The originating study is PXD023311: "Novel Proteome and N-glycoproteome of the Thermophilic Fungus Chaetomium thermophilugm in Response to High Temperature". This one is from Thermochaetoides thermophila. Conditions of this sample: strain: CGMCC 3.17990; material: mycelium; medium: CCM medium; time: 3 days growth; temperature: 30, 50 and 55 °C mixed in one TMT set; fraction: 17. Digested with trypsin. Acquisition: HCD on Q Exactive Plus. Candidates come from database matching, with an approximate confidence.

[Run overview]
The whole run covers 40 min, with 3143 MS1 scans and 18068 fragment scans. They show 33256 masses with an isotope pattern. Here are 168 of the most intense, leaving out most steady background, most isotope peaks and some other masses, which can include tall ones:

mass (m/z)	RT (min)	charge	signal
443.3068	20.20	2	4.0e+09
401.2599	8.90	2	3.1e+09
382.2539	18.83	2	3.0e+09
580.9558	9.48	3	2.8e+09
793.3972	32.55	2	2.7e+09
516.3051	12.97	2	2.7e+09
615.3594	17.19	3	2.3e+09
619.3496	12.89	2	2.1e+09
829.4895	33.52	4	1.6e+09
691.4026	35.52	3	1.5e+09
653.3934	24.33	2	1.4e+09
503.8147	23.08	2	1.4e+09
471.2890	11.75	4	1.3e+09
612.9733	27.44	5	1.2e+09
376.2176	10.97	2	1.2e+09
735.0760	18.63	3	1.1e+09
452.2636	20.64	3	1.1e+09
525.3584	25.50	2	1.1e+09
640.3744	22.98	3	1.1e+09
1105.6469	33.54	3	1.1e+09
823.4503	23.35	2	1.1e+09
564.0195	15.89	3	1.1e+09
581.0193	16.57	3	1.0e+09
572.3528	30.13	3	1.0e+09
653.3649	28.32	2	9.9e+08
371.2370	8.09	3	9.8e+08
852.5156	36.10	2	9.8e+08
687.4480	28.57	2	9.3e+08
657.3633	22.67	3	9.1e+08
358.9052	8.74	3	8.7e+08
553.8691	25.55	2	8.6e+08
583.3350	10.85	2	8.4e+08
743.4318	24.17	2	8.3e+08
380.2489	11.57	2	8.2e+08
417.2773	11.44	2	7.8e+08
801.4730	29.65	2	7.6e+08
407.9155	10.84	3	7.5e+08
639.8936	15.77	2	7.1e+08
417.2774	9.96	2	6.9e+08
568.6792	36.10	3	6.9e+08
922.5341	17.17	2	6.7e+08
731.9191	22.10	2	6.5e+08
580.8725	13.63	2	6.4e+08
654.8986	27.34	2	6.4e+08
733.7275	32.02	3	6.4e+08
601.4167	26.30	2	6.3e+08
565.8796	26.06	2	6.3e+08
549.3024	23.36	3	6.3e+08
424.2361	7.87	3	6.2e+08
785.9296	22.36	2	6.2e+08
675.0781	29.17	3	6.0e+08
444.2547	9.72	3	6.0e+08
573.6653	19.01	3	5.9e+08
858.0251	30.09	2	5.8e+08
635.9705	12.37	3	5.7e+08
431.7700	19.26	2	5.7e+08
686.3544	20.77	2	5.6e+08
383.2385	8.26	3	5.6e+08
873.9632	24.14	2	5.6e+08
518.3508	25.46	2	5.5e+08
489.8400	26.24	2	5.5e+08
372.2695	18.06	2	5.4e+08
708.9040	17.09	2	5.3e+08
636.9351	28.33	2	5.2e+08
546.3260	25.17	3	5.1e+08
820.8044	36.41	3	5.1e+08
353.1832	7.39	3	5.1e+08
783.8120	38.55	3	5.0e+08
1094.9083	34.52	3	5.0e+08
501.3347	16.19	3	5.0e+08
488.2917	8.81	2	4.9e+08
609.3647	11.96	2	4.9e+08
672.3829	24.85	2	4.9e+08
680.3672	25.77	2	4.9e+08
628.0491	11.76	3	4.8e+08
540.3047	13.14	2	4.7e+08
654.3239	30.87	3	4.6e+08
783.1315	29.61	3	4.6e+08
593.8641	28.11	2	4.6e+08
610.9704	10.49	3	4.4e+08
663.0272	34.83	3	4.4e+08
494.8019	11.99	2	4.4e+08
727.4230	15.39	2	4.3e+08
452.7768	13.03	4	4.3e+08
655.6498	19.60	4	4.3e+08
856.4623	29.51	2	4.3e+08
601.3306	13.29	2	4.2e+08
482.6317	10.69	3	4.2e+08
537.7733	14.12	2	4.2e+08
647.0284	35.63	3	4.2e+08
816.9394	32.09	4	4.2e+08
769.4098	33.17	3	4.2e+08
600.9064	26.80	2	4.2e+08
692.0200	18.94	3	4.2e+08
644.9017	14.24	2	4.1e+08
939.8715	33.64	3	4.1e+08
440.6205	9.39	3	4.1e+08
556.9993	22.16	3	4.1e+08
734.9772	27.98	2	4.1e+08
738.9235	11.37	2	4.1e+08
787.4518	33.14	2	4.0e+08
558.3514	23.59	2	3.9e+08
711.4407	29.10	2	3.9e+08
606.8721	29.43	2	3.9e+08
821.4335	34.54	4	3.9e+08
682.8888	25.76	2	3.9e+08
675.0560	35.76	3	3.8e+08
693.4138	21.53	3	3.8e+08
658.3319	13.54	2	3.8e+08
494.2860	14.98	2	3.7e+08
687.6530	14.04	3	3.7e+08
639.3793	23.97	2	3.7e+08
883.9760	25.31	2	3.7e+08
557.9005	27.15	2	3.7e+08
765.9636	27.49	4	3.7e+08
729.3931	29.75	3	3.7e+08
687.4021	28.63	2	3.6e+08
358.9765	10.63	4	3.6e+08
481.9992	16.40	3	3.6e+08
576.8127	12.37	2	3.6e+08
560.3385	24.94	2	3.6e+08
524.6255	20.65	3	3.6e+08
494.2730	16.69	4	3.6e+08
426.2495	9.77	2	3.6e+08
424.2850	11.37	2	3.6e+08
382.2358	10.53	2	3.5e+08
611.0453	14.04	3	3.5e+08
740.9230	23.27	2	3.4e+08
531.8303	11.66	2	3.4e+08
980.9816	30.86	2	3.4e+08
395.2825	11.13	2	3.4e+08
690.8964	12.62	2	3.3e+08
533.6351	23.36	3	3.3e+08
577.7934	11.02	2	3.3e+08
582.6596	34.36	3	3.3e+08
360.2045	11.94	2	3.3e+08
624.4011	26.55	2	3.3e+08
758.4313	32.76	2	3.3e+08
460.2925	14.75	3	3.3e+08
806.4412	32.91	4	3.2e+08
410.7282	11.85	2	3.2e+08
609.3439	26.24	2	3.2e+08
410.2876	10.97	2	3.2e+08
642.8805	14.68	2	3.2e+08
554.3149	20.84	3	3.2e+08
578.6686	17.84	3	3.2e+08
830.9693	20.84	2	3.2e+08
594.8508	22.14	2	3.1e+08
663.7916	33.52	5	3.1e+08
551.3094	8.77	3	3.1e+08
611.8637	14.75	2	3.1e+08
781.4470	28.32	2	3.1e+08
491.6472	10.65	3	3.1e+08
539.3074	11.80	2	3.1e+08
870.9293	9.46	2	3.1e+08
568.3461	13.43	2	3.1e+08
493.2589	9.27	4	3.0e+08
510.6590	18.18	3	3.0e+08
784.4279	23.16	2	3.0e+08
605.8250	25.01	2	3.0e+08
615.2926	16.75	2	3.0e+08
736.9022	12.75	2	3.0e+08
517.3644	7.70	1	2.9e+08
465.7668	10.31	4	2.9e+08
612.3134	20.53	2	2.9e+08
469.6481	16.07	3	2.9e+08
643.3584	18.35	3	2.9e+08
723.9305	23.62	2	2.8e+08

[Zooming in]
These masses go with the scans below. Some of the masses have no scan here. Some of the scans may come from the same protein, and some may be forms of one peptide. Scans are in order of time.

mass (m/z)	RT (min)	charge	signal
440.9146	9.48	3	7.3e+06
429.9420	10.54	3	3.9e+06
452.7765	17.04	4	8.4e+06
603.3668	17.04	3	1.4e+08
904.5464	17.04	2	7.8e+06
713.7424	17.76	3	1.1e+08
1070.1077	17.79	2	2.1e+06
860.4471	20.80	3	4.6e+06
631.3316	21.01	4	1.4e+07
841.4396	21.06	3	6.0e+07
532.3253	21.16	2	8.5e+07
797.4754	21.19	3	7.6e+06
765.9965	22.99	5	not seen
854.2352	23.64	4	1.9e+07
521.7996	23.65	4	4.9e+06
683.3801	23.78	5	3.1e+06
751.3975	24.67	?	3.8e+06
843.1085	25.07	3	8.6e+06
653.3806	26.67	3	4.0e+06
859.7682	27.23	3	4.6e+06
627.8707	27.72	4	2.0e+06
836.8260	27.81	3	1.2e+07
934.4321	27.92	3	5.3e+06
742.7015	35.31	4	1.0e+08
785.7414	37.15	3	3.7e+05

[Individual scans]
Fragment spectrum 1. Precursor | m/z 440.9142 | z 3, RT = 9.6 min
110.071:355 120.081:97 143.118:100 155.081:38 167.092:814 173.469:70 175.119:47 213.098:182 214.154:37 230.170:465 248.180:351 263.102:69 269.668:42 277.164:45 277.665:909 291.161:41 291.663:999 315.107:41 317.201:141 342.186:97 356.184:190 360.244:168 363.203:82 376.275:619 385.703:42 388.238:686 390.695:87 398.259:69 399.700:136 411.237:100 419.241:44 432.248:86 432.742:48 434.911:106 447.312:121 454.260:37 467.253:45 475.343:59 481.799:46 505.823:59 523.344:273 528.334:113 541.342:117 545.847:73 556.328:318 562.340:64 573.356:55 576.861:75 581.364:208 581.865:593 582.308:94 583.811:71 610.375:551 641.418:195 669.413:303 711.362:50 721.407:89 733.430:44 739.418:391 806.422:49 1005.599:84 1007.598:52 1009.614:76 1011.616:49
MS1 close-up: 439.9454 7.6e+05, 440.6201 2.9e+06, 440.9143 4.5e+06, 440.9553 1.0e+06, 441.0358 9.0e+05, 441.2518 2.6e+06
Peptide call: (tmt)-SAH(cam)ESFK(tmt)
Est. probability: 90%
Lower-ranked matches: n/a
From: Tubulin alpha chain (CTHT_0073290, G0SHT4, Chaetomium thermophilum)
Marked peaks: 376.275 [y1]; 523.344 [y2]; 610.375 [y3]; 739.418 [y4]; 467.253 [y5^2+]; 317.201 [b1]; 388.238 [b2]; 291.663 [b3^2+]; 711.362 [b4]; 356.184 [b4^2+]; 399.700 [b5^2+]; 721.407 [y4-18]; 390.695 [b5-18^2+]; 360.244 [a2]; 434.911 [precursor-18^3+]; 110.071 [imm. H]; 120.081 [imm. F]; 230.170 [cleaved tag]

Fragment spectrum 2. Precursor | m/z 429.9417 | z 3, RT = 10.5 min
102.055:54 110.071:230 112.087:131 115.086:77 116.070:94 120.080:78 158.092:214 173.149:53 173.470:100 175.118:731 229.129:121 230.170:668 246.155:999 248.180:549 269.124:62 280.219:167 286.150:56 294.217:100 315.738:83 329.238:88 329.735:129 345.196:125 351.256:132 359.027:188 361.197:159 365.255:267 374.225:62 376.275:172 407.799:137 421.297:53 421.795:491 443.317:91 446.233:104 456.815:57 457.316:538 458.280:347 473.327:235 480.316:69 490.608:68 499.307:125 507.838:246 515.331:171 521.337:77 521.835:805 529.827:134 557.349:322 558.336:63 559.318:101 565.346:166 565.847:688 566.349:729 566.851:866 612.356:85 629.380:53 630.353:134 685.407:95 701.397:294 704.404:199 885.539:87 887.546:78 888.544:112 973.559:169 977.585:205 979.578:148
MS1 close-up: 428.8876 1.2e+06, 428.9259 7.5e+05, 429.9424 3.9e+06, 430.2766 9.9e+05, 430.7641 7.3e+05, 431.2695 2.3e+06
Peptide call: (tmt)-K(tmt)AALAEAR
Est. probability: 99%
Lower-ranked matches: n/a
From: Actin cytoskeleton-regulatory complex protein PAN1 (CTHT_0023240, G0S4R3, Chaetomium thermophilum)
Marked peaks: 175.118 [y1]; 246.155 [y2]; 446.233 [y4]; 559.318 [y5]; 630.353 [y6]; 701.397 [y7]; 294.217 [b1^2+]; 329.735 [b2^2+]; 365.255 [b3^2+]; 421.795 [b4^2+]; 457.316 [b5^2+]; 521.835 [b6^2+]; 557.349 [b7^2+]; 158.092 [y1-17]; 229.129 [y2-17]; 102.055 [imm. E]; 112.087 [imm. R-17]; 230.170 [cleaved tag]

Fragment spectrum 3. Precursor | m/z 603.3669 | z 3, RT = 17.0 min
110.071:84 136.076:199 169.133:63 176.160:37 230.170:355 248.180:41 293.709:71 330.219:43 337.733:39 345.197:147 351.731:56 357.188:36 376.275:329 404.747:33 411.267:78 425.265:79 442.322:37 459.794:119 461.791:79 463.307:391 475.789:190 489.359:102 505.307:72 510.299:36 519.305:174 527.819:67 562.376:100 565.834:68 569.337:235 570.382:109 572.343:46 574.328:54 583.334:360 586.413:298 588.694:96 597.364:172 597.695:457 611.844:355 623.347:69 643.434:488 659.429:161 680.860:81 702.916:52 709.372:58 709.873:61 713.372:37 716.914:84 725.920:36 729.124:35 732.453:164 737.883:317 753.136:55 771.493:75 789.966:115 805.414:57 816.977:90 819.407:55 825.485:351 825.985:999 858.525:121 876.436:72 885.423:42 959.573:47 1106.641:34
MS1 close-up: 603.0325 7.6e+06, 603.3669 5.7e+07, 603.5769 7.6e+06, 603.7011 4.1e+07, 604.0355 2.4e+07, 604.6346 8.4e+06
Peptide call: (tmt)-DK(tmt)FTSQGPLK(tmt)
Est. probability: 99%
Lower-ranked matches: n/a
From: Carbon-sulfur lyase-like protein (CTHT_0051380, G0SDD3, Chaetomium thermophilum)
Marked peaks: 376.275 [y1]; 489.359 [y2]; 586.413 [y3]; 293.709 [y3^2+]; 643.434 [y4]; 771.493 [y5]; 858.525 [y6]; 959.573 [y7]; 1106.641 [y8]; 732.453 [y9^2+]; 345.197 [b1]; 351.731 [b2^2+]; 425.265 [b3^2+]; 475.789 [b4^2+]; 519.305 [b5^2+]; 583.334 [b6^2+]; 611.844 [b7^2+]; 716.914 [b9^2+]; 510.299 [b5-18^2+]; 574.328 [b6-18^2+]; 597.364 [precursor-18^3+]; 597.695 [precursor-17^3+]; 230.170 [cleaved tag]

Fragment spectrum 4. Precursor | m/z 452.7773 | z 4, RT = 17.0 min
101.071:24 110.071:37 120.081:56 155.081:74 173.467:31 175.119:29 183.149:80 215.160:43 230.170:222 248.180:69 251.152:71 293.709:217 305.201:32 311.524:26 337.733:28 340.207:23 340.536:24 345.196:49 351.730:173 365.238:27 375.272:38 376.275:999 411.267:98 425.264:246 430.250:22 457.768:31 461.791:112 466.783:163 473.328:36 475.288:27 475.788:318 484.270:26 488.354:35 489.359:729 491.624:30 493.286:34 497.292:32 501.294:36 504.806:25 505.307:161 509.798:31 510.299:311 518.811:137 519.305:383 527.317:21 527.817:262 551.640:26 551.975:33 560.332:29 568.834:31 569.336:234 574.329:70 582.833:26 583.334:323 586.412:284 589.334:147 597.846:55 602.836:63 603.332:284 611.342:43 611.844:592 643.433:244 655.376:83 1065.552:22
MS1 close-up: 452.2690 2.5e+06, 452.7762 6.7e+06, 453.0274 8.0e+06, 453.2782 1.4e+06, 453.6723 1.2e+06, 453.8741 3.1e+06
Same neutral mass as scan 3, in a different charge state and at about the same time. Shared peaks include scan 3's b5^2+, b6^2+, b7^2+, y1, y2, y3, y3^2+ and y4.
Peptide call: (tmt)-DK(tmt)FTSQGPLK(tmt)
Est. probability: 99%
Lower-ranked matches: n/a
From: Carbon-sulfur lyase-like protein (CTHT_0051380, G0SDD3, Chaetomium thermophilum)
Marked peaks: 376.275 [y1]; 489.359 [y2]; 586.412 [y3]; 293.709 [y3^2+]; 643.433 [y4]; 345.196 [b1]; 351.730 [b2^2+]; 425.264 [b3^2+]; 475.788 [b4^2+]; 519.305 [b5^2+]; 583.334 [b6^2+]; 611.844 [b7^2+]; 466.783 [b4-18^2+]; 510.299 [b5-18^2+]; 574.329 [b6-18^2+]; 602.836 [b7-18^2+]; 603.332 [b7-17^2+]; 155.081 [int(GP)]; 101.071 [imm. Q]; 120.081 [imm. F]; 230.170 [cleaved tag]

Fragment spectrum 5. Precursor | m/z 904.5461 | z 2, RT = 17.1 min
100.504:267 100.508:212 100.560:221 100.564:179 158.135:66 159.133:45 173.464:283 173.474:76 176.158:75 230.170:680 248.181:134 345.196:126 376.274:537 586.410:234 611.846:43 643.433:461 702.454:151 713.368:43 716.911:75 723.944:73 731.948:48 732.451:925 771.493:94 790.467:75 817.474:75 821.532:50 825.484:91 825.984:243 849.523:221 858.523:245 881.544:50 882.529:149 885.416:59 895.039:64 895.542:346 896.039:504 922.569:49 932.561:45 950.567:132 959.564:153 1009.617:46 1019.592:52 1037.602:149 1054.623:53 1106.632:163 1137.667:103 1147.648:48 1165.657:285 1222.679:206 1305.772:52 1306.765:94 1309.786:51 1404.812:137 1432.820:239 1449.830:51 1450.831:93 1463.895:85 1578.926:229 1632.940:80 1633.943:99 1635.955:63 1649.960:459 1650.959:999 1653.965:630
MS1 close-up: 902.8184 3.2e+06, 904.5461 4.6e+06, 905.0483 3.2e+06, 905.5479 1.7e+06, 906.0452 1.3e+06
The same neutral mass as scan 3, at another charge and at about the same time. Recurring here: scan 3's y1, y3, y4, y5, y6, y7, y8 and y9^2+.
Peptide call: (tmt)-DK(tmt)FTSQGPLK(tmt)
Est. probability: 99%
Lower-ranked matches: n/a
From: Carbon-sulfur lyase-like protein (CTHT_0051380, G0SDD3, Chaetomium thermophilum)
Marked peaks: 376.274 [y1]; 586.410 [y3]; 643.433 [y4]; 771.493 [y5]; 858.523 [y6]; 959.564 [y7]; 1106.632 [y8]; 1463.895 [y9]; 732.451 [y9^2+]; 345.196 [b1]; 702.454 [b2]; 849.523 [b3]; 950.567 [b4]; 1037.602 [b5]; 1165.657 [b6]; 1222.679 [b7]; 611.846 [b7^2+]; 1432.820 [b9]; 716.911 [b9^2+]; 723.944 [y9-17^2+]; 932.561 [b4-18]; 1019.592 [b5-18]; 1147.648 [b6-18]; 821.532 [a3]; 922.569 [a4]; 1137.667 [a6]; 1404.812 [a9]; 895.542 [precursor-18^2+]; 896.039 [precursor-17^2+]; 230.170 [cleaved tag]

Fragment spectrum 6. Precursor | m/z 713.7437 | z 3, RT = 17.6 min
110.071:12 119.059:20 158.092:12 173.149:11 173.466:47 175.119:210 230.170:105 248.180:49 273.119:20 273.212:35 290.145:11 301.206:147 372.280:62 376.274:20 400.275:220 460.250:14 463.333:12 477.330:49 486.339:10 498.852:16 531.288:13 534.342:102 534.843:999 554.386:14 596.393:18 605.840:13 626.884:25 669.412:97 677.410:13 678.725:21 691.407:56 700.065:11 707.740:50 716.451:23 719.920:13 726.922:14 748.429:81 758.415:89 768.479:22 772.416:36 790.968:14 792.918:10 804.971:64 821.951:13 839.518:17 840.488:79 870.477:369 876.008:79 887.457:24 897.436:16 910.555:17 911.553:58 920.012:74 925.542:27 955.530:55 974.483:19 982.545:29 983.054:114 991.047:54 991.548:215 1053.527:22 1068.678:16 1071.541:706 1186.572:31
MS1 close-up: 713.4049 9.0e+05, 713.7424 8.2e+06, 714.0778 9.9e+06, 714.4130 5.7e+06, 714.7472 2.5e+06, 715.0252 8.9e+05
Peptide call: (tmt)-AVPVK(tmt)DPSEGGLAAVDR
Est. probability: 99%
Lower-ranked matches: n/a
From: Tubulin alpha chain (CTHT_0073290, G0SHT4, Chaetomium thermophilum)
Marked peaks: 175.119 [y1]; 290.145 [y2]; 460.250 [y4]; 531.288 [y5]; 758.415 [y8]; 887.457 [y9]; 974.483 [y10]; 1071.541 [y11]; 1186.572 [y12]; 772.416 [y13^2+]; 821.951 [y14^2+]; 870.477 [y15^2+]; 920.012 [y16^2+]; 301.206 [b1]; 400.275 [b2]; 596.393 [b4]; 477.330 [b5^2+]; 1068.678 [b6]; 534.843 [b6^2+]; 626.884 [b8^2+]; 691.407 [b9^2+]; 719.920 [b10^2+]; 748.429 [b11^2+]; 804.971 [b12^2+]; 840.488 [b13^2+]; 876.008 [b14^2+]; 925.542 [b15^2+]; 983.054 [b16^2+]; 158.092 [y1-17]; 273.119 [y2-17]; 1053.527 [y11-18]; 273.212 [a1]; 372.280 [a2]; 707.740 [precursor-18^3+]; 554.386 [int(PVK(tmt))]; 669.412 [int(PVK(tmt)D)]; 230.170 [cleaved tag]

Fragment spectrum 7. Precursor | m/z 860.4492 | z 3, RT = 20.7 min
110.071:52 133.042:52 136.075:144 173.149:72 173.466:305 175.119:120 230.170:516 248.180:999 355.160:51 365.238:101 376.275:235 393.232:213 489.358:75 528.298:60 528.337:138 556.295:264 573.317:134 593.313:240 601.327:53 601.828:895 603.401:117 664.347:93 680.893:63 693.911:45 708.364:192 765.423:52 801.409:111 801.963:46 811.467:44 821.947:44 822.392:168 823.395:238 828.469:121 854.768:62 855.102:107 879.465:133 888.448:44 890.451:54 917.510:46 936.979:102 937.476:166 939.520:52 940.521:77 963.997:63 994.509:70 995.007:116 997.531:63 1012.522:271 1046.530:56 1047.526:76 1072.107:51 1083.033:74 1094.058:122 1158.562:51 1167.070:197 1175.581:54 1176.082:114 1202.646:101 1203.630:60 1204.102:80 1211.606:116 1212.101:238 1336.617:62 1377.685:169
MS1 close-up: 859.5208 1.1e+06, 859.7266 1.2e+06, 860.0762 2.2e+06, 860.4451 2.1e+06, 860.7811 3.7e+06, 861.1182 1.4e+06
Peptide call: (tmt)-YYPPGNELVDPNRE(cam)C(cam)IK(tmt)
Est. probability: 35%
Lower-ranked matches: n/a
From: WSC domain-containing protein (CTHT_0037010, G0S7P0, Chaetomium thermophilum), if the peptide is right
Marked peaks: 376.275 [y1]; 489.358 [y2]; 1202.646 [y7]; 601.828 [y7^2+]; 765.423 [y10^2+]; 963.997 [y14^2+]; 1012.522 [y15^2+]; 1094.058 [y16^2+]; 393.232 [b1]; 556.295 [b2]; 1377.685 [b10]; 593.313 [y7-17^2+]; 365.238 [a1]; 528.298 [a2]; 854.768 [precursor-17^3+]; 133.042 [imm. C(cam)]; 136.075 [imm. Y]; 230.170 [cleaved tag]; 855.102 [precursor-17^3+ M+1]

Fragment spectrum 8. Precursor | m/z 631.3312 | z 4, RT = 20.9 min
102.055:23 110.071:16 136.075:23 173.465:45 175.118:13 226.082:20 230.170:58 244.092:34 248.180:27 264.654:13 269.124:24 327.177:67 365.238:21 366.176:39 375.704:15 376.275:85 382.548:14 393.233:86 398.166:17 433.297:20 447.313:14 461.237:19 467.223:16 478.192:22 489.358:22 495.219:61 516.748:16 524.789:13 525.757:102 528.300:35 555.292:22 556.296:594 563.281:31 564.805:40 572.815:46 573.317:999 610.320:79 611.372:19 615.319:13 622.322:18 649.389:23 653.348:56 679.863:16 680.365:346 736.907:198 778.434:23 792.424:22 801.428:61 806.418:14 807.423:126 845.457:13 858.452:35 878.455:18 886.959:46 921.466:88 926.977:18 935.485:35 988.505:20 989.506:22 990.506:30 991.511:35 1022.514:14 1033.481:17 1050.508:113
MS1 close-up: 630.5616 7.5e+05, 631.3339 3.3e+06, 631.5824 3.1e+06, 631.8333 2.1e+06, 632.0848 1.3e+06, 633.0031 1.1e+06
Peptide call: (tmt)-YYPPGNELVDPNREC(cam)IK(tmt)
Est. probability: 99%
Lower-ranked matches: n/a
From: WSC domain-containing protein (CTHT_0037010, G0S7P0, Chaetomium thermophilum)
Marked peaks: 376.275 [y1]; 489.358 [y2]; 649.389 [y3]; 778.434 [y4]; 524.789 [y6^2+]; 573.317 [y7^2+]; 382.548 [y7^3+]; 680.365 [y9^2+]; 736.907 [y10^2+]; 801.428 [y11^2+]; 858.452 [y12^2+]; 886.959 [y13^2+]; 935.485 [y14^2+]; 393.233 [b1]; 556.296 [b2]; 653.348 [b3]; 807.423 [b5]; 921.466 [b6]; 1050.508 [b7]; 564.805 [y7-17^2+]; 622.322 [y8-17^2+]; 792.424 [y11-18^2+]; 878.455 [y13-17^2+]; 926.977 [y14-17^2+]; 1033.481 [b7-17]; 365.238 [a1]; 528.300 [a2]; 1022.514 [a7]; 226.082 [int(NE-18)]; 244.092 [int(NE)]; 269.124 [int(PGN)]; 366.176 [int(PPGN)]; 398.166 [int(PGNE)]; 495.219 [int(PPGNE)]; 610.320 [int(PGNELV)]; 102.055 [imm. E]; 136.075 [imm. Y]; 230.170 [cleaved tag]

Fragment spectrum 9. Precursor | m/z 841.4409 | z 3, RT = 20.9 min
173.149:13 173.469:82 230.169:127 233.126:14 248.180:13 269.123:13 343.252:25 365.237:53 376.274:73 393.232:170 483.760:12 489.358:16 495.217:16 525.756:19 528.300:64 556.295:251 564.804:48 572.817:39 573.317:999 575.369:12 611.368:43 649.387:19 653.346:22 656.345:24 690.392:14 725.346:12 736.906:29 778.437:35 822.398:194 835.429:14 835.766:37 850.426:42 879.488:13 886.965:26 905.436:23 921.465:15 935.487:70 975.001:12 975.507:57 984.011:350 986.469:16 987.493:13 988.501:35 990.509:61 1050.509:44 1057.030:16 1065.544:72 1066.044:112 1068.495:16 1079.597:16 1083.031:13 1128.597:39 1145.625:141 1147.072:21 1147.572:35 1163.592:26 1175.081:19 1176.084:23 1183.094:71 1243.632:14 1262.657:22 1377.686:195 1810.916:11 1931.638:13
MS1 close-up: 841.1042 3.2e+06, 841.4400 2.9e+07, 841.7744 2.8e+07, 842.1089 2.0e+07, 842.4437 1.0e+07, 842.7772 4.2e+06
The same neutral mass as scan 8, at another charge and at about the same time. Shared peaks include scan 8's y1, y2, y3, y4, y7^2+, y10^2+, y13^2+ and y14^2+.
Peptide call: (tmt)-YYPPGNELVDPNREC(cam)IK(tmt)
Est. probability: 99%
Lower-ranked matches: n/a
From: WSC domain-containing protein (CTHT_0037010, G0S7P0, Chaetomium thermophilum)
Marked peaks: 376.274 [y1]; 489.358 [y2]; 649.387 [y3]; 778.437 [y4]; 1145.625 [y7]; 573.317 [y7^2+]; 736.906 [y10^2+]; 886.965 [y13^2+]; 935.487 [y14^2+]; 984.011 [y15^2+]; 656.345 [y15^3+]; 1065.544 [y16^2+]; 393.232 [b1]; 556.295 [b2]; 653.346 [b3]; 921.465 [b6]; 1050.509 [b7]; 1163.592 [b8]; 1262.657 [b9]; 1377.686 [b10]; 1128.597 [y7-17]; 564.804 [y7-17^2+]; 1243.632 [y8-17]; 975.001 [y15-18^2+]; 975.507 [y15-17^2+]; 1057.030 [y16-17^2+]; 365.237 [a1]; 528.300 [a2]; 835.429 [precursor-18^3+]; 835.766 [precursor-17^3+]; 269.123 [int(PGN)]; 495.217 [int(PPGNE)]; 230.169 [cleaved tag]; 1066.044 [y16^2+ M+1]

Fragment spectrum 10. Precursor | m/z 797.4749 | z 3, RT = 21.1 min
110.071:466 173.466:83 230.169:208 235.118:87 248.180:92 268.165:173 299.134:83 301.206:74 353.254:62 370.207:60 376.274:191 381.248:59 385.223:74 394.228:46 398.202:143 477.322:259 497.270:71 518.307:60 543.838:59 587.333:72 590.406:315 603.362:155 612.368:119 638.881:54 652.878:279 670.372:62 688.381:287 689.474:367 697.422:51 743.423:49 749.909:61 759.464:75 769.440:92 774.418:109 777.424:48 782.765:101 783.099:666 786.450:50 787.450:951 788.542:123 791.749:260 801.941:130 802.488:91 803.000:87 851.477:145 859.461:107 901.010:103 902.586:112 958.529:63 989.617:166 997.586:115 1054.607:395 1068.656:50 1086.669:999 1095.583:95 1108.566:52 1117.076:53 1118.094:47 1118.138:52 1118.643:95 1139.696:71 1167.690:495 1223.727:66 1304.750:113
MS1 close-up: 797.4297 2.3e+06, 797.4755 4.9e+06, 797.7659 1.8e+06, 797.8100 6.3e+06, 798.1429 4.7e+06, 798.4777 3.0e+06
Peptide call: (tmt)-ATGQTVPIGIHPSNVVITK(tmt)
Est. probability: 99%
Lower-ranked matches: n/a
From: 60S ribosomal protein L26-like protein (CTHT_0007360, G0RYN9, Chaetomium thermophilum)
Marked peaks: 376.274 [y1]; 477.322 [y2]; 590.406 [y3]; 689.474 [y4]; 788.542 [y5]; 902.586 [y6]; 989.617 [y7]; 1086.669 [y8]; 543.838 [y8^2+]; 1223.727 [y9]; 612.368 [y9^2+]; 697.422 [y11^2+]; 802.488 [y13^2+]; 301.206 [b1]; 587.333 [b4]; 688.381 [b5]; 787.450 [b6]; 997.586 [b8]; 1054.607 [b9]; 1167.690 [b10]; 1304.750 [b11]; 652.878 [b11^2+]; 801.941 [b14^2+]; 851.477 [b15^2+]; 901.010 [b16^2+]; 1068.656 [y8-18]; 603.362 [y9-18^2+]; 670.372 [b5-18]; 769.440 [b6-18]; 1139.696 [a10]; 235.118 [int(HP)]; 268.165 [int(PIG)]; 299.134 [int(PSN)]; 381.248 [int(PIGI)]; 398.202 [int(PSNV)]; 497.270 [int(PSNVV)]; 518.307 [int(PIGIH)]; 110.071 [imm. H]; 230.169 [cleaved tag]

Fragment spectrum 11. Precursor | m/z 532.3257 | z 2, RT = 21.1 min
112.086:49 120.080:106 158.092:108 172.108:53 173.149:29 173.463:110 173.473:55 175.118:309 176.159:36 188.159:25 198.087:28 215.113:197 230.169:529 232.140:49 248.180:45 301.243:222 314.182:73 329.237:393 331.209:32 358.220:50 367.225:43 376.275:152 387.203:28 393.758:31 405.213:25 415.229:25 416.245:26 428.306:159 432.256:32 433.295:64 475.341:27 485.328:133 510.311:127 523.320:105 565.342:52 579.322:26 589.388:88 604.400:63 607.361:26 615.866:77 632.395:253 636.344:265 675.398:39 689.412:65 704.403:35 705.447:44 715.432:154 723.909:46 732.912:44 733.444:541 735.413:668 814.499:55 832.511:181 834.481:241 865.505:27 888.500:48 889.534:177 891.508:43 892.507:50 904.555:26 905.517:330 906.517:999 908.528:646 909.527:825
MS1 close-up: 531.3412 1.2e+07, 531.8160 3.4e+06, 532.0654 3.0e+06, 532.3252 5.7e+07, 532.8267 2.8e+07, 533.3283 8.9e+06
Peptide call: (tmt)-VVGFTVGR
Est. probability: 99%
Lower-ranked matches: n/a
From: Nucleoporin NUP145 (NUP145, G0SAK3, Chaetomium thermophilum)
Marked peaks: 175.118 [y1]; 232.140 [y2]; 331.209 [y3]; 432.256 [y4]; 579.322 [y5]; 636.344 [y6]; 735.413 [y7]; 329.237 [b1]; 428.306 [b2]; 485.328 [b3]; 632.395 [b4]; 733.444 [b5]; 832.511 [b6]; 889.534 [b7]; 158.092 [y1-17]; 215.113 [y2-17]; 314.182 [y3-17]; 415.229 [y4-17]; 715.432 [b5-18]; 814.499 [b6-18]; 301.243 [a1]; 604.400 [a4]; 705.447 [a5]; 523.320 [precursor-18^2+]; 405.213 [int(VGFT)]; 112.086 [imm. R-17]; 120.080 [imm. F]; 230.169 [cleaved tag]

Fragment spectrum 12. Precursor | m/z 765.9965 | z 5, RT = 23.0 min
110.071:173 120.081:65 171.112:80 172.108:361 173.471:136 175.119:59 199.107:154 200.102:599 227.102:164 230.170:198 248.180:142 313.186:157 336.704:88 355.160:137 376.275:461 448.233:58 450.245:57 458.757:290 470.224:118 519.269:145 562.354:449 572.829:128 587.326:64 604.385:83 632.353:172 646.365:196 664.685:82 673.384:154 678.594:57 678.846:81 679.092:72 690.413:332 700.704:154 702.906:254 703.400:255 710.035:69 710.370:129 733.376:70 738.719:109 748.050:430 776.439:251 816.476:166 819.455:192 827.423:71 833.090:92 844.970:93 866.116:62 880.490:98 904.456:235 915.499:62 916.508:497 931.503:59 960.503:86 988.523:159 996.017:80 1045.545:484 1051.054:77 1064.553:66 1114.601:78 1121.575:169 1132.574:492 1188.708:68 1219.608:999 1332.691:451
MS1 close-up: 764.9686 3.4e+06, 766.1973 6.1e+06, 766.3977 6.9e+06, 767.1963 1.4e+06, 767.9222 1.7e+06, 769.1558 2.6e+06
Peptide call: (tmt)-K(tmt)APNGSMFLFHAC(cam)AHNPTGVDPTPEQWK(tmt) as its M+1 isotope
Est. probability: 99%
Lower-ranked matches: n/a
From: Aspartate aminotransferase (CTHT_0000600, G0RYU4, Chaetomium thermophilum)
Marked peaks: 376.275 [y1]; 562.354 [y2]; 690.413 [y3]; 819.455 [y4]; 916.508 [y5]; 458.757 [y5^2+]; 1114.601 [y7]; 572.829 [b7^2+]; 646.365 [b8^2+]; 702.906 [b9^2+]; 776.439 [b10^2+]; 844.970 [b11^2+]; 880.490 [b12^2+]; 587.326 [b12^3+]; 960.503 [b13^2+]; 996.017 [b14^2+]; 1064.553 [b15^2+]; 710.035 [b15^3+]; 1121.575 [b16^2+]; 748.050 [b16^3+]; 833.090 [b19^3+]; 866.116 [b20^3+]; 904.456 [b21^3+]; 673.384 [y3-17]; 450.245 [y5-17^2+]; 171.112 [int(PT-28)]; 199.107 [int(PT)]; 227.102 [int(PE)]; 355.160 [int(PEQ)]; 470.224 [int(PTGVD)]; 110.071 [imm. H]; 120.081 [imm. F]; 230.170 [cleaved tag]; 710.370 [b15^3+ M+1]

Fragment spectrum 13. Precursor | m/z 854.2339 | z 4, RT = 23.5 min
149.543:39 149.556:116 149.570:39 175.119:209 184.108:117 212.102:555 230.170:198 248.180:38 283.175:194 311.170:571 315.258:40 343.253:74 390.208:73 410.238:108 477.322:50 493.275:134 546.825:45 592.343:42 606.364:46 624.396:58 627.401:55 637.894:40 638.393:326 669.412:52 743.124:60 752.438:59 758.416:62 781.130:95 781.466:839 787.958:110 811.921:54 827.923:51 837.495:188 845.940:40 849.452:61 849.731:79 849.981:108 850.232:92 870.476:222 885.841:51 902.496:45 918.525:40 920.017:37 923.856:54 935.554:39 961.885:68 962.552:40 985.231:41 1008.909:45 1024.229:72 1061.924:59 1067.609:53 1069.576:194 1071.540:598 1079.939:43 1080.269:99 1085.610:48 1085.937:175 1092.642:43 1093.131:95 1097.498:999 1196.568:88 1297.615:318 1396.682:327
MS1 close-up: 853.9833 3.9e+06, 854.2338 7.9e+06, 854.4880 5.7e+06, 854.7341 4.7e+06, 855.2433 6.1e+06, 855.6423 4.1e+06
Peptide call: (tmt)-IGINYQK(tmt)PMAVPVK(tmt)DPSEGGLAAVDR as its M+1 isotope
Est. probability: 99%
Lower-ranked matches: n/a
From: Tubulin alpha chain (CTHT_0073290, G0SHT4, Chaetomium thermophilum)
Marked peaks: 175.119 [y1]; 758.416 [y8]; 1071.540 [y11]; 870.476 [y15^2+]; 920.017 [y16^2+]; 1069.576 [y19^2+]; 1024.229 [y25^3+]; 343.253 [b1]; 627.401 [b4]; 918.525 [b6]; 638.393 [b7^2+]; 752.438 [b9^2+]; 787.958 [b10^2+]; 837.495 [b11^2+]; 935.554 [b13^2+]; 743.124 [b14^3+]; 781.466 [b15^3+]; 885.841 [b18^3+]; 923.856 [b20^3+]; 985.231 [b22^3+]; 1008.909 [b23^3+]; 1080.269 [b25^3+]; 315.258 [a1]; 849.731 [precursor-17^4+]; 669.412 [int(PVK(tmt)D)]; 230.170 [cleaved tag]; 849.981 [precursor-17^4+ M+1]; 850.232 [precursor-17^4+ M+2]

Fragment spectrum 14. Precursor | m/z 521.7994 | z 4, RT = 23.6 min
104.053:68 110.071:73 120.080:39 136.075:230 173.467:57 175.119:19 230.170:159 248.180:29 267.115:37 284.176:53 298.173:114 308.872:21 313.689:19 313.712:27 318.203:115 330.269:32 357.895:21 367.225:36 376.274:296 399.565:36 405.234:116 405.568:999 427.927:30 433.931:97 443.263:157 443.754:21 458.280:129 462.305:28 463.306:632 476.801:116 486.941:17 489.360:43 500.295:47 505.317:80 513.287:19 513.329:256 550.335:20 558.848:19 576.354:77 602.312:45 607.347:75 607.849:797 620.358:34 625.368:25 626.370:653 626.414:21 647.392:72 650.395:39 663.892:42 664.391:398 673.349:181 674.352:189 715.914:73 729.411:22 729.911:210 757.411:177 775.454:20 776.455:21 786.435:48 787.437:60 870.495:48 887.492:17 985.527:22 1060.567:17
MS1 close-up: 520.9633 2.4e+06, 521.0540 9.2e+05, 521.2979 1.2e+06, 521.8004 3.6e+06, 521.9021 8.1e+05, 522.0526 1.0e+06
Peptide call: (tmt)-LDHK(tmt)FDLMYSK(tmt)
Est. probability: 99%
Lower-ranked matches: n/a
From: Tubulin alpha chain (CTHT_0073290, G0SHT4, Chaetomium thermophilum)
Marked peaks: 376.274 [y1]; 463.306 [y2]; 626.370 [y3]; 313.689 [y3^2+]; 757.411 [y4]; 870.495 [y5]; 985.527 [y6]; 458.280 [b2]; 298.173 [b3^2+]; 476.801 [b4^2+]; 318.203 [b4^3+]; 550.335 [b5^2+]; 367.225 [b5^3+]; 607.849 [b6^2+]; 405.568 [b6^3+]; 664.391 [b7^2+]; 443.263 [b7^3+]; 729.911 [b8^2+]; 486.941 [b8^3+]; 620.358 [int(K(tmt)FD)]; 104.053 [imm. M]; 110.071 [imm. H]; 120.080 [imm. F]; 136.075 [imm. Y]; 230.170 [cleaved tag]

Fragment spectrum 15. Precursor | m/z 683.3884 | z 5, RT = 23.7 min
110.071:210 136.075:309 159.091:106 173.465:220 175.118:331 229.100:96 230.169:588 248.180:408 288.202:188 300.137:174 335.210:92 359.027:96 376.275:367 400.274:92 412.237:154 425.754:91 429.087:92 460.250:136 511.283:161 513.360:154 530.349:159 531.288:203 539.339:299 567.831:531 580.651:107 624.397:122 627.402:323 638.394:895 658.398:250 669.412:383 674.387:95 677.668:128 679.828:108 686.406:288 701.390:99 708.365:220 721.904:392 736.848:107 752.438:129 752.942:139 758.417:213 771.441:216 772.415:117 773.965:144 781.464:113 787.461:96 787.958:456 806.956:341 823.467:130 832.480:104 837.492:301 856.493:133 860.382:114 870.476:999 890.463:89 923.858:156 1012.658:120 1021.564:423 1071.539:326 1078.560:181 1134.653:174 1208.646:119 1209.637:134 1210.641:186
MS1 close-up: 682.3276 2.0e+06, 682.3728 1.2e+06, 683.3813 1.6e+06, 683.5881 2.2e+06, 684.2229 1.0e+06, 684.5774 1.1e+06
Compared with scan 6, this peptide measures about 1273.70 Da heavier. The peaks in common include scan 6's y1, y4, y5, y8, y11, y13^2+ and y15^2+.
Peptide call: (tmt)-IGINYQK(tmt)PMAVPVK(tmt)DPSEGGLAAVDR
Est. probability: 99%
Lower-ranked matches: n/a
From: Tubulin alpha chain (CTHT_0073290, G0SHT4, Chaetomium thermophilum)
Marked peaks: 175.118 [y1]; 460.250 [y4]; 531.288 [y5]; 701.390 [y7]; 758.417 [y8]; 1071.539 [y11]; 772.415 [y13^2+]; 870.476 [y15^2+]; 580.651 [y15^3+]; 832.480 [y20^3+]; 400.274 [b2]; 513.360 [b3]; 627.402 [b4]; 638.394 [b7^2+]; 752.438 [b9^2+]; 787.958 [b10^2+]; 837.492 [b11^2+]; 781.464 [b15^3+]; 923.858 [b20^3+]; 300.137 [int(PMA)]; 669.412 [int(PVK(tmt)D)]; 136.075 [imm. Y]; 230.169 [cleaved tag]; 752.942 [b9^2+ M+1]

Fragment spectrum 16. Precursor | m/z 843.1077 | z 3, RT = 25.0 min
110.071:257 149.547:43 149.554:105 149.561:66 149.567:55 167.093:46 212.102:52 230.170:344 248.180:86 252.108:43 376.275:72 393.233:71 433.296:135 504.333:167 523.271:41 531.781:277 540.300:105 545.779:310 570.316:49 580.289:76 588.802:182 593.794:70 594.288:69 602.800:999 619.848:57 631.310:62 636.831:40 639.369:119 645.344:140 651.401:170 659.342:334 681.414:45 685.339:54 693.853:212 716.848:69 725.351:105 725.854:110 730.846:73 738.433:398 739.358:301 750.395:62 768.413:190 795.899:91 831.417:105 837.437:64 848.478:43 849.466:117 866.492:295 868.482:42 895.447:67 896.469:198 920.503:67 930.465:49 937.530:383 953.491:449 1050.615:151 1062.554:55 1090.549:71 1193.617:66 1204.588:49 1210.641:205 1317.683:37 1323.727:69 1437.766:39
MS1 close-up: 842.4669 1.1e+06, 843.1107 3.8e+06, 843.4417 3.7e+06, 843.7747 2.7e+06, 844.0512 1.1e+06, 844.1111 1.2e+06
Peptide call: none found

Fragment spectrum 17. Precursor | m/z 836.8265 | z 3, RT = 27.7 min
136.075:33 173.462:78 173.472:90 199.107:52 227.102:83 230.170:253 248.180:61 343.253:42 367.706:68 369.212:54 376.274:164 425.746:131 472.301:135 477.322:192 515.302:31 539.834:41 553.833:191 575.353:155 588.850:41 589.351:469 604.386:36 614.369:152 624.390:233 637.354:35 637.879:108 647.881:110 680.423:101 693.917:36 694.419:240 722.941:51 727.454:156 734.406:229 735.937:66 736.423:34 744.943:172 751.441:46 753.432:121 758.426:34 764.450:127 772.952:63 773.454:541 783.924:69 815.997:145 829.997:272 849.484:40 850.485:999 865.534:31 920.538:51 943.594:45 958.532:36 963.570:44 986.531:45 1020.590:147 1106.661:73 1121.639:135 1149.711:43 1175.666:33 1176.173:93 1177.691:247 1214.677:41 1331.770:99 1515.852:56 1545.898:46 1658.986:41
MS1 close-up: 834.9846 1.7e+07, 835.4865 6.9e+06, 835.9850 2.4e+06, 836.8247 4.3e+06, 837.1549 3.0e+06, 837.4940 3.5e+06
Peptide call: (tmt)-LNK(tmt)EYAPITGLPEFTK(tmt)
Est. probability: 99%
Lower-ranked matches: n/a
From: Aspartate aminotransferase (CTHT_0000600, G0RYU4, Chaetomium thermophilum)
Marked peaks: 376.274 [y1]; 477.322 [y2]; 624.390 [y3]; 753.432 [y4]; 850.485 [y5]; 425.746 [y5^2+]; 963.570 [y6]; 1020.590 [y7]; 1121.639 [y8]; 1331.770 [y10]; 343.253 [b1]; 943.594 [b4]; 472.301 [b4^2+]; 1106.661 [b5]; 553.833 [b5^2+]; 1177.691 [b6]; 589.351 [b6^2+]; 637.879 [b7^2+]; 694.419 [b8^2+]; 744.943 [b9^2+]; 1545.898 [b10]; 773.454 [b10^2+]; 1658.986 [b11]; 829.997 [b11^2+]; 735.937 [b9-18^2+]; 764.450 [b10-18^2+]; 199.107 [int(PE-28)]; 227.102 [int(PE)]; 369.212 [int(PITG)]; 136.075 [imm. Y]; 230.170 [cleaved tag]

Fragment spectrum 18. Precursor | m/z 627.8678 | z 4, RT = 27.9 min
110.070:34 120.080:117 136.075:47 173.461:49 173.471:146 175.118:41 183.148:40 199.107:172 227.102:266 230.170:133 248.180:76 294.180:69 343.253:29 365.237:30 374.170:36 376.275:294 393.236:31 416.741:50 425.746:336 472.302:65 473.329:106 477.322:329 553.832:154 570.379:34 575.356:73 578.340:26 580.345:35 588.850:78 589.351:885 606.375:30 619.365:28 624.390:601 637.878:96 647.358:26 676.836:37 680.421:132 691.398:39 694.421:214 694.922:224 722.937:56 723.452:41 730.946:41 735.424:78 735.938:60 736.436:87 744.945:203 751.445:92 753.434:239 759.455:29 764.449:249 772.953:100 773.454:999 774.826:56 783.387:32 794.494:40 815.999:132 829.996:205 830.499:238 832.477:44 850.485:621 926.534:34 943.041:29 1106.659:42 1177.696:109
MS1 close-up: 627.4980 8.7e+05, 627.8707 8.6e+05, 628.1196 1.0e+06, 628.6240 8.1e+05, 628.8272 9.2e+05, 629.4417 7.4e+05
The same neutral mass as scan 17, in a different charge state and at about the same time. Recurring here: scan 17's b10^2+, b11^2+, y1, y2, y3, y4, y5 and y5^2+.
Peptide call: (tmt)-LNK(tmt)EYAPITGLPEFTK(tmt)
Est. probability: 90%
Lower-ranked matches: n/a
From: Aspartate aminotransferase (CTHT_0000600, G0RYU4, Chaetomium thermophilum)
Marked peaks: 376.275 [y1]; 477.322 [y2]; 624.390 [y3]; 753.434 [y4]; 850.485 [y5]; 425.746 [y5^2+]; 343.253 [b1]; 472.302 [b4^2+]; 1106.659 [b5]; 553.832 [b5^2+]; 1177.696 [b6]; 589.351 [b6^2+]; 637.878 [b7^2+]; 694.421 [b8^2+]; 744.945 [b9^2+]; 773.454 [b10^2+]; 829.996 [b11^2+]; 943.041 [b13^2+]; 606.375 [y3-18]; 735.424 [y4-18]; 832.477 [y5-18]; 416.741 [y5-18^2+]; 580.345 [b6-18^2+]; 735.938 [b9-18^2+]; 736.436 [b9-17^2+]; 764.449 [b10-18^2+]; 199.107 [int(PE-28)]; 227.102 [int(PE)]; 374.170 [int(PEF)]; 120.080 [imm. F]; 136.075 [imm. Y]; 230.170 [cleaved tag]; 694.922 [b8^2+ M+1]; 830.499 [b11^2+ M+1]

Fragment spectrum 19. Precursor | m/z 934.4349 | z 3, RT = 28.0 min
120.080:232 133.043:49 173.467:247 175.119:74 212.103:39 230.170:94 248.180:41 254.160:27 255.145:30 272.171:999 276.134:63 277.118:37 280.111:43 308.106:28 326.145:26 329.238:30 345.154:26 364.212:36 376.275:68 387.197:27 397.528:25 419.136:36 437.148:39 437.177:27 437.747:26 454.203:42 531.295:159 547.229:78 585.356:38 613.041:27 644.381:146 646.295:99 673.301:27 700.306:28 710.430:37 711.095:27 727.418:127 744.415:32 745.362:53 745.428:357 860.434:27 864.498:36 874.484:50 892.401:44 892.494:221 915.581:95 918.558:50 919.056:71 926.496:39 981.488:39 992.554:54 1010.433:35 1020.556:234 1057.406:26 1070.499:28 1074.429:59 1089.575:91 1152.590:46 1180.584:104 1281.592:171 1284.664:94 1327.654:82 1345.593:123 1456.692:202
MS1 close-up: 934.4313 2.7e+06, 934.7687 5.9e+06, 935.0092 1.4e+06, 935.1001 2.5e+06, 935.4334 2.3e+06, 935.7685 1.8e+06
Peptide call: (tmt)-VSDLTFQC(cam)FEPNNQM(ox)VVC(cam)DPR
Est. probability: 99%
Lower-ranked matches: n/a
From: Tubulin alpha chain (CTHT_0073290, G0SHT4, Chaetomium thermophilum)
Marked peaks: 175.119 [y1]; 272.171 [y2]; 387.197 [y3]; 547.229 [y4]; 646.295 [y5]; 745.362 [y6]; 892.401 [y7]; 1345.593 [y11]; 673.301 [y11^2+]; 329.238 [b1]; 531.295 [b3]; 644.381 [b4]; 745.428 [b5]; 892.494 [b6]; 1020.556 [b7]; 1180.584 [b8]; 1327.654 [b9]; 1456.692 [b10]; 254.160 [y2-18]; 255.145 [y2-17]; 1070.499 [y9-64]; 1281.592 [y11-64]; 727.418 [b5-18]; 874.484 [b6-18]; 864.498 [a6]; 992.554 [a7]; 1152.590 [a8]; 212.103 [int(PN)]; 276.134 [int(FQ)]; 277.118 [int(FE)]; 280.111 [int(C(cam)F-28)]; 308.106 [int(C(cam)F)]; 326.145 [int(PNN)]; 419.136 [int(C(cam)FE-18)]; 437.148 [int(C(cam)FE)]; 454.203 [int(PNNQ)]; 700.306 [int(PNNQM(ox)V)]; 120.080 [imm. F]; 133.043 [imm. C(cam)]; 230.170 [cleaved tag]

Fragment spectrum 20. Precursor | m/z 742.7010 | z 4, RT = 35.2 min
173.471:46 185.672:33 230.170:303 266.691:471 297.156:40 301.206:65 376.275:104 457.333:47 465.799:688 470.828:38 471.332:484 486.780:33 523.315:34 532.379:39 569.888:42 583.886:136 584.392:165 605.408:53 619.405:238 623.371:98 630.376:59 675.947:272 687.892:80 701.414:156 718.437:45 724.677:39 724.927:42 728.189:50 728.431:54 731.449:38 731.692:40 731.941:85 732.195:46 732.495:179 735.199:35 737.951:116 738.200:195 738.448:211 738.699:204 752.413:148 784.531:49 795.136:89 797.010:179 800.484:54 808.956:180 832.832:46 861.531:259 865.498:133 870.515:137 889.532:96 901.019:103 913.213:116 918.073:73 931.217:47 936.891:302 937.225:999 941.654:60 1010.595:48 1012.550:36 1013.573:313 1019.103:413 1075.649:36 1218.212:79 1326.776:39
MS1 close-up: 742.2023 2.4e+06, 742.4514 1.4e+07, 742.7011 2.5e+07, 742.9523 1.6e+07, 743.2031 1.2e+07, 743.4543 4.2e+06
Peptide call: not identified

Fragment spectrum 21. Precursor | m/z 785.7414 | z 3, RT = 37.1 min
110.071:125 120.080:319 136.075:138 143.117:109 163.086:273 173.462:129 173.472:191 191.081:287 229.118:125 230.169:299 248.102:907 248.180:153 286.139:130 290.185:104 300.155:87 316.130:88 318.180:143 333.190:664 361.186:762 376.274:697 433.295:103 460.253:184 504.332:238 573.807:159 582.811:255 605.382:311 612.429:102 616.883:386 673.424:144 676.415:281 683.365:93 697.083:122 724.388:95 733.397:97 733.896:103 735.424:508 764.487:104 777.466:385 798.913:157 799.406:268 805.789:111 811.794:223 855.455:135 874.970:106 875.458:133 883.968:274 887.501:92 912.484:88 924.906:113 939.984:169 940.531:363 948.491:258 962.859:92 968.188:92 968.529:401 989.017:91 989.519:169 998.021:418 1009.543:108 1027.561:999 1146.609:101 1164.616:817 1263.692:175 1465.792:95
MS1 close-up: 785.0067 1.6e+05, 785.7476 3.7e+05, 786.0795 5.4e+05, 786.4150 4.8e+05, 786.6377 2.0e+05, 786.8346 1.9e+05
Peptide call: no reliable match

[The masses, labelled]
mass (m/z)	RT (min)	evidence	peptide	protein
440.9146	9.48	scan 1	(tmt)-SAH(cam)ESFK(tmt)	Tubulin alpha chain (G0SHT4)
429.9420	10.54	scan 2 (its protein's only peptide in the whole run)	(tmt)-K(tmt)AALAEAR	Actin cytoskeleton-regulatory complex protein PAN1 (G0S4R3) (rests on one peptide)
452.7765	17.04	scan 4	(tmt)-DK(tmt)FTSQGPLK(tmt)	Carbon-sulfur lyase-like protein (G0SDD3)
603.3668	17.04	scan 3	(tmt)-DK(tmt)FTSQGPLK(tmt)	Carbon-sulfur lyase-like protein (G0SDD3)
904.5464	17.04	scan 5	(tmt)-DK(tmt)FTSQGPLK(tmt)	Carbon-sulfur lyase-like protein (G0SDD3)
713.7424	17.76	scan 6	(tmt)-AVPVK(tmt)DPSEGGLAAVDR	Tubulin alpha chain (G0SHT4)
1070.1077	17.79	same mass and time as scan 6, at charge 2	(tmt)-AVPVK(tmt)DPSEGGLAAVDR	Tubulin alpha chain (G0SHT4)
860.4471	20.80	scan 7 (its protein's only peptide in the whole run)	(tmt)-YYPPGNELVDPNRE(cam)C(cam)IK(tmt) (only a guess)	WSC domain-containing protein (G0S7P0), if the peptide is right (rests on one peptide)
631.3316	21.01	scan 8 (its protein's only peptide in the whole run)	(tmt)-YYPPGNELVDPNREC(cam)IK(tmt)	WSC domain-containing protein (G0S7P0) (rests on one peptide)
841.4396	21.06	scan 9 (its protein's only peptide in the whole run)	(tmt)-YYPPGNELVDPNREC(cam)IK(tmt)	WSC domain-containing protein (G0S7P0) (rests on one peptide)
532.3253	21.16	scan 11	(tmt)-VVGFTVGR	NUP145
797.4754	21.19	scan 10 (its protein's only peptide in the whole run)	(tmt)-ATGQTVPIGIHPSNVVITK(tmt)	60S ribosomal protein L26-like protein (G0RYN9) (rests on one peptide)
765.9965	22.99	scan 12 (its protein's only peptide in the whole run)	(tmt)-K(tmt)APNGSMFLFHAC(cam)AHNPTGVDPTPEQWK(tmt) as its M+1 isotope	Aspartate aminotransferase (G0RYU4) (rests on one peptide)
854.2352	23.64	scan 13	(tmt)-IGINYQK(tmt)PMAVPVK(tmt)DPSEGGLAAVDR as its M+1 isotope	Tubulin alpha chain (G0SHT4)
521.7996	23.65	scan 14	(tmt)-LDHK(tmt)FDLMYSK(tmt)	Tubulin alpha chain (G0SHT4)
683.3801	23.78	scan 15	(tmt)-IGINYQK(tmt)PMAVPVK(tmt)DPSEGGLAAVDR	Tubulin alpha chain (G0SHT4)
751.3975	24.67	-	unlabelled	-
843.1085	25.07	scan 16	unlabelled	-
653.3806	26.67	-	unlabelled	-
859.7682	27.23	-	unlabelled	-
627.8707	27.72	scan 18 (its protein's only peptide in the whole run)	(tmt)-LNK(tmt)EYAPITGLPEFTK(tmt)	Aspartate aminotransferase (G0RYU4) (rests on one peptide)
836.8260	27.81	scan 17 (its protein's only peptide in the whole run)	(tmt)-LNK(tmt)EYAPITGLPEFTK(tmt)	Aspartate aminotransferase (G0RYU4) (rests on one peptide)
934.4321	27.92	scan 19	(tmt)-VSDLTFQC(cam)FEPNNQM(ox)VVC(cam)DPR	Tubulin alpha chain (G0SHT4)
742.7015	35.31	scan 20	unlabelled	-
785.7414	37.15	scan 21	unlabelled	-

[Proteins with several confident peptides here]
- Scans 1, 6, 13, 14, 15 and 19: 5 peptides of Tubulin alpha chain (CTHT_0073290, G0SHT4, Chaetomium thermophilum). These scans cover residues 282-309, 354-379 and 397-407 of its 454 residues.
- Scans 12, 17 and 18: 2 peptides of Aspartate aminotransferase (CTHT_0000600, G0RYU4, Chaetomium thermophilum). These scans cover residues 85-100 and 191-218 of its 421 residues.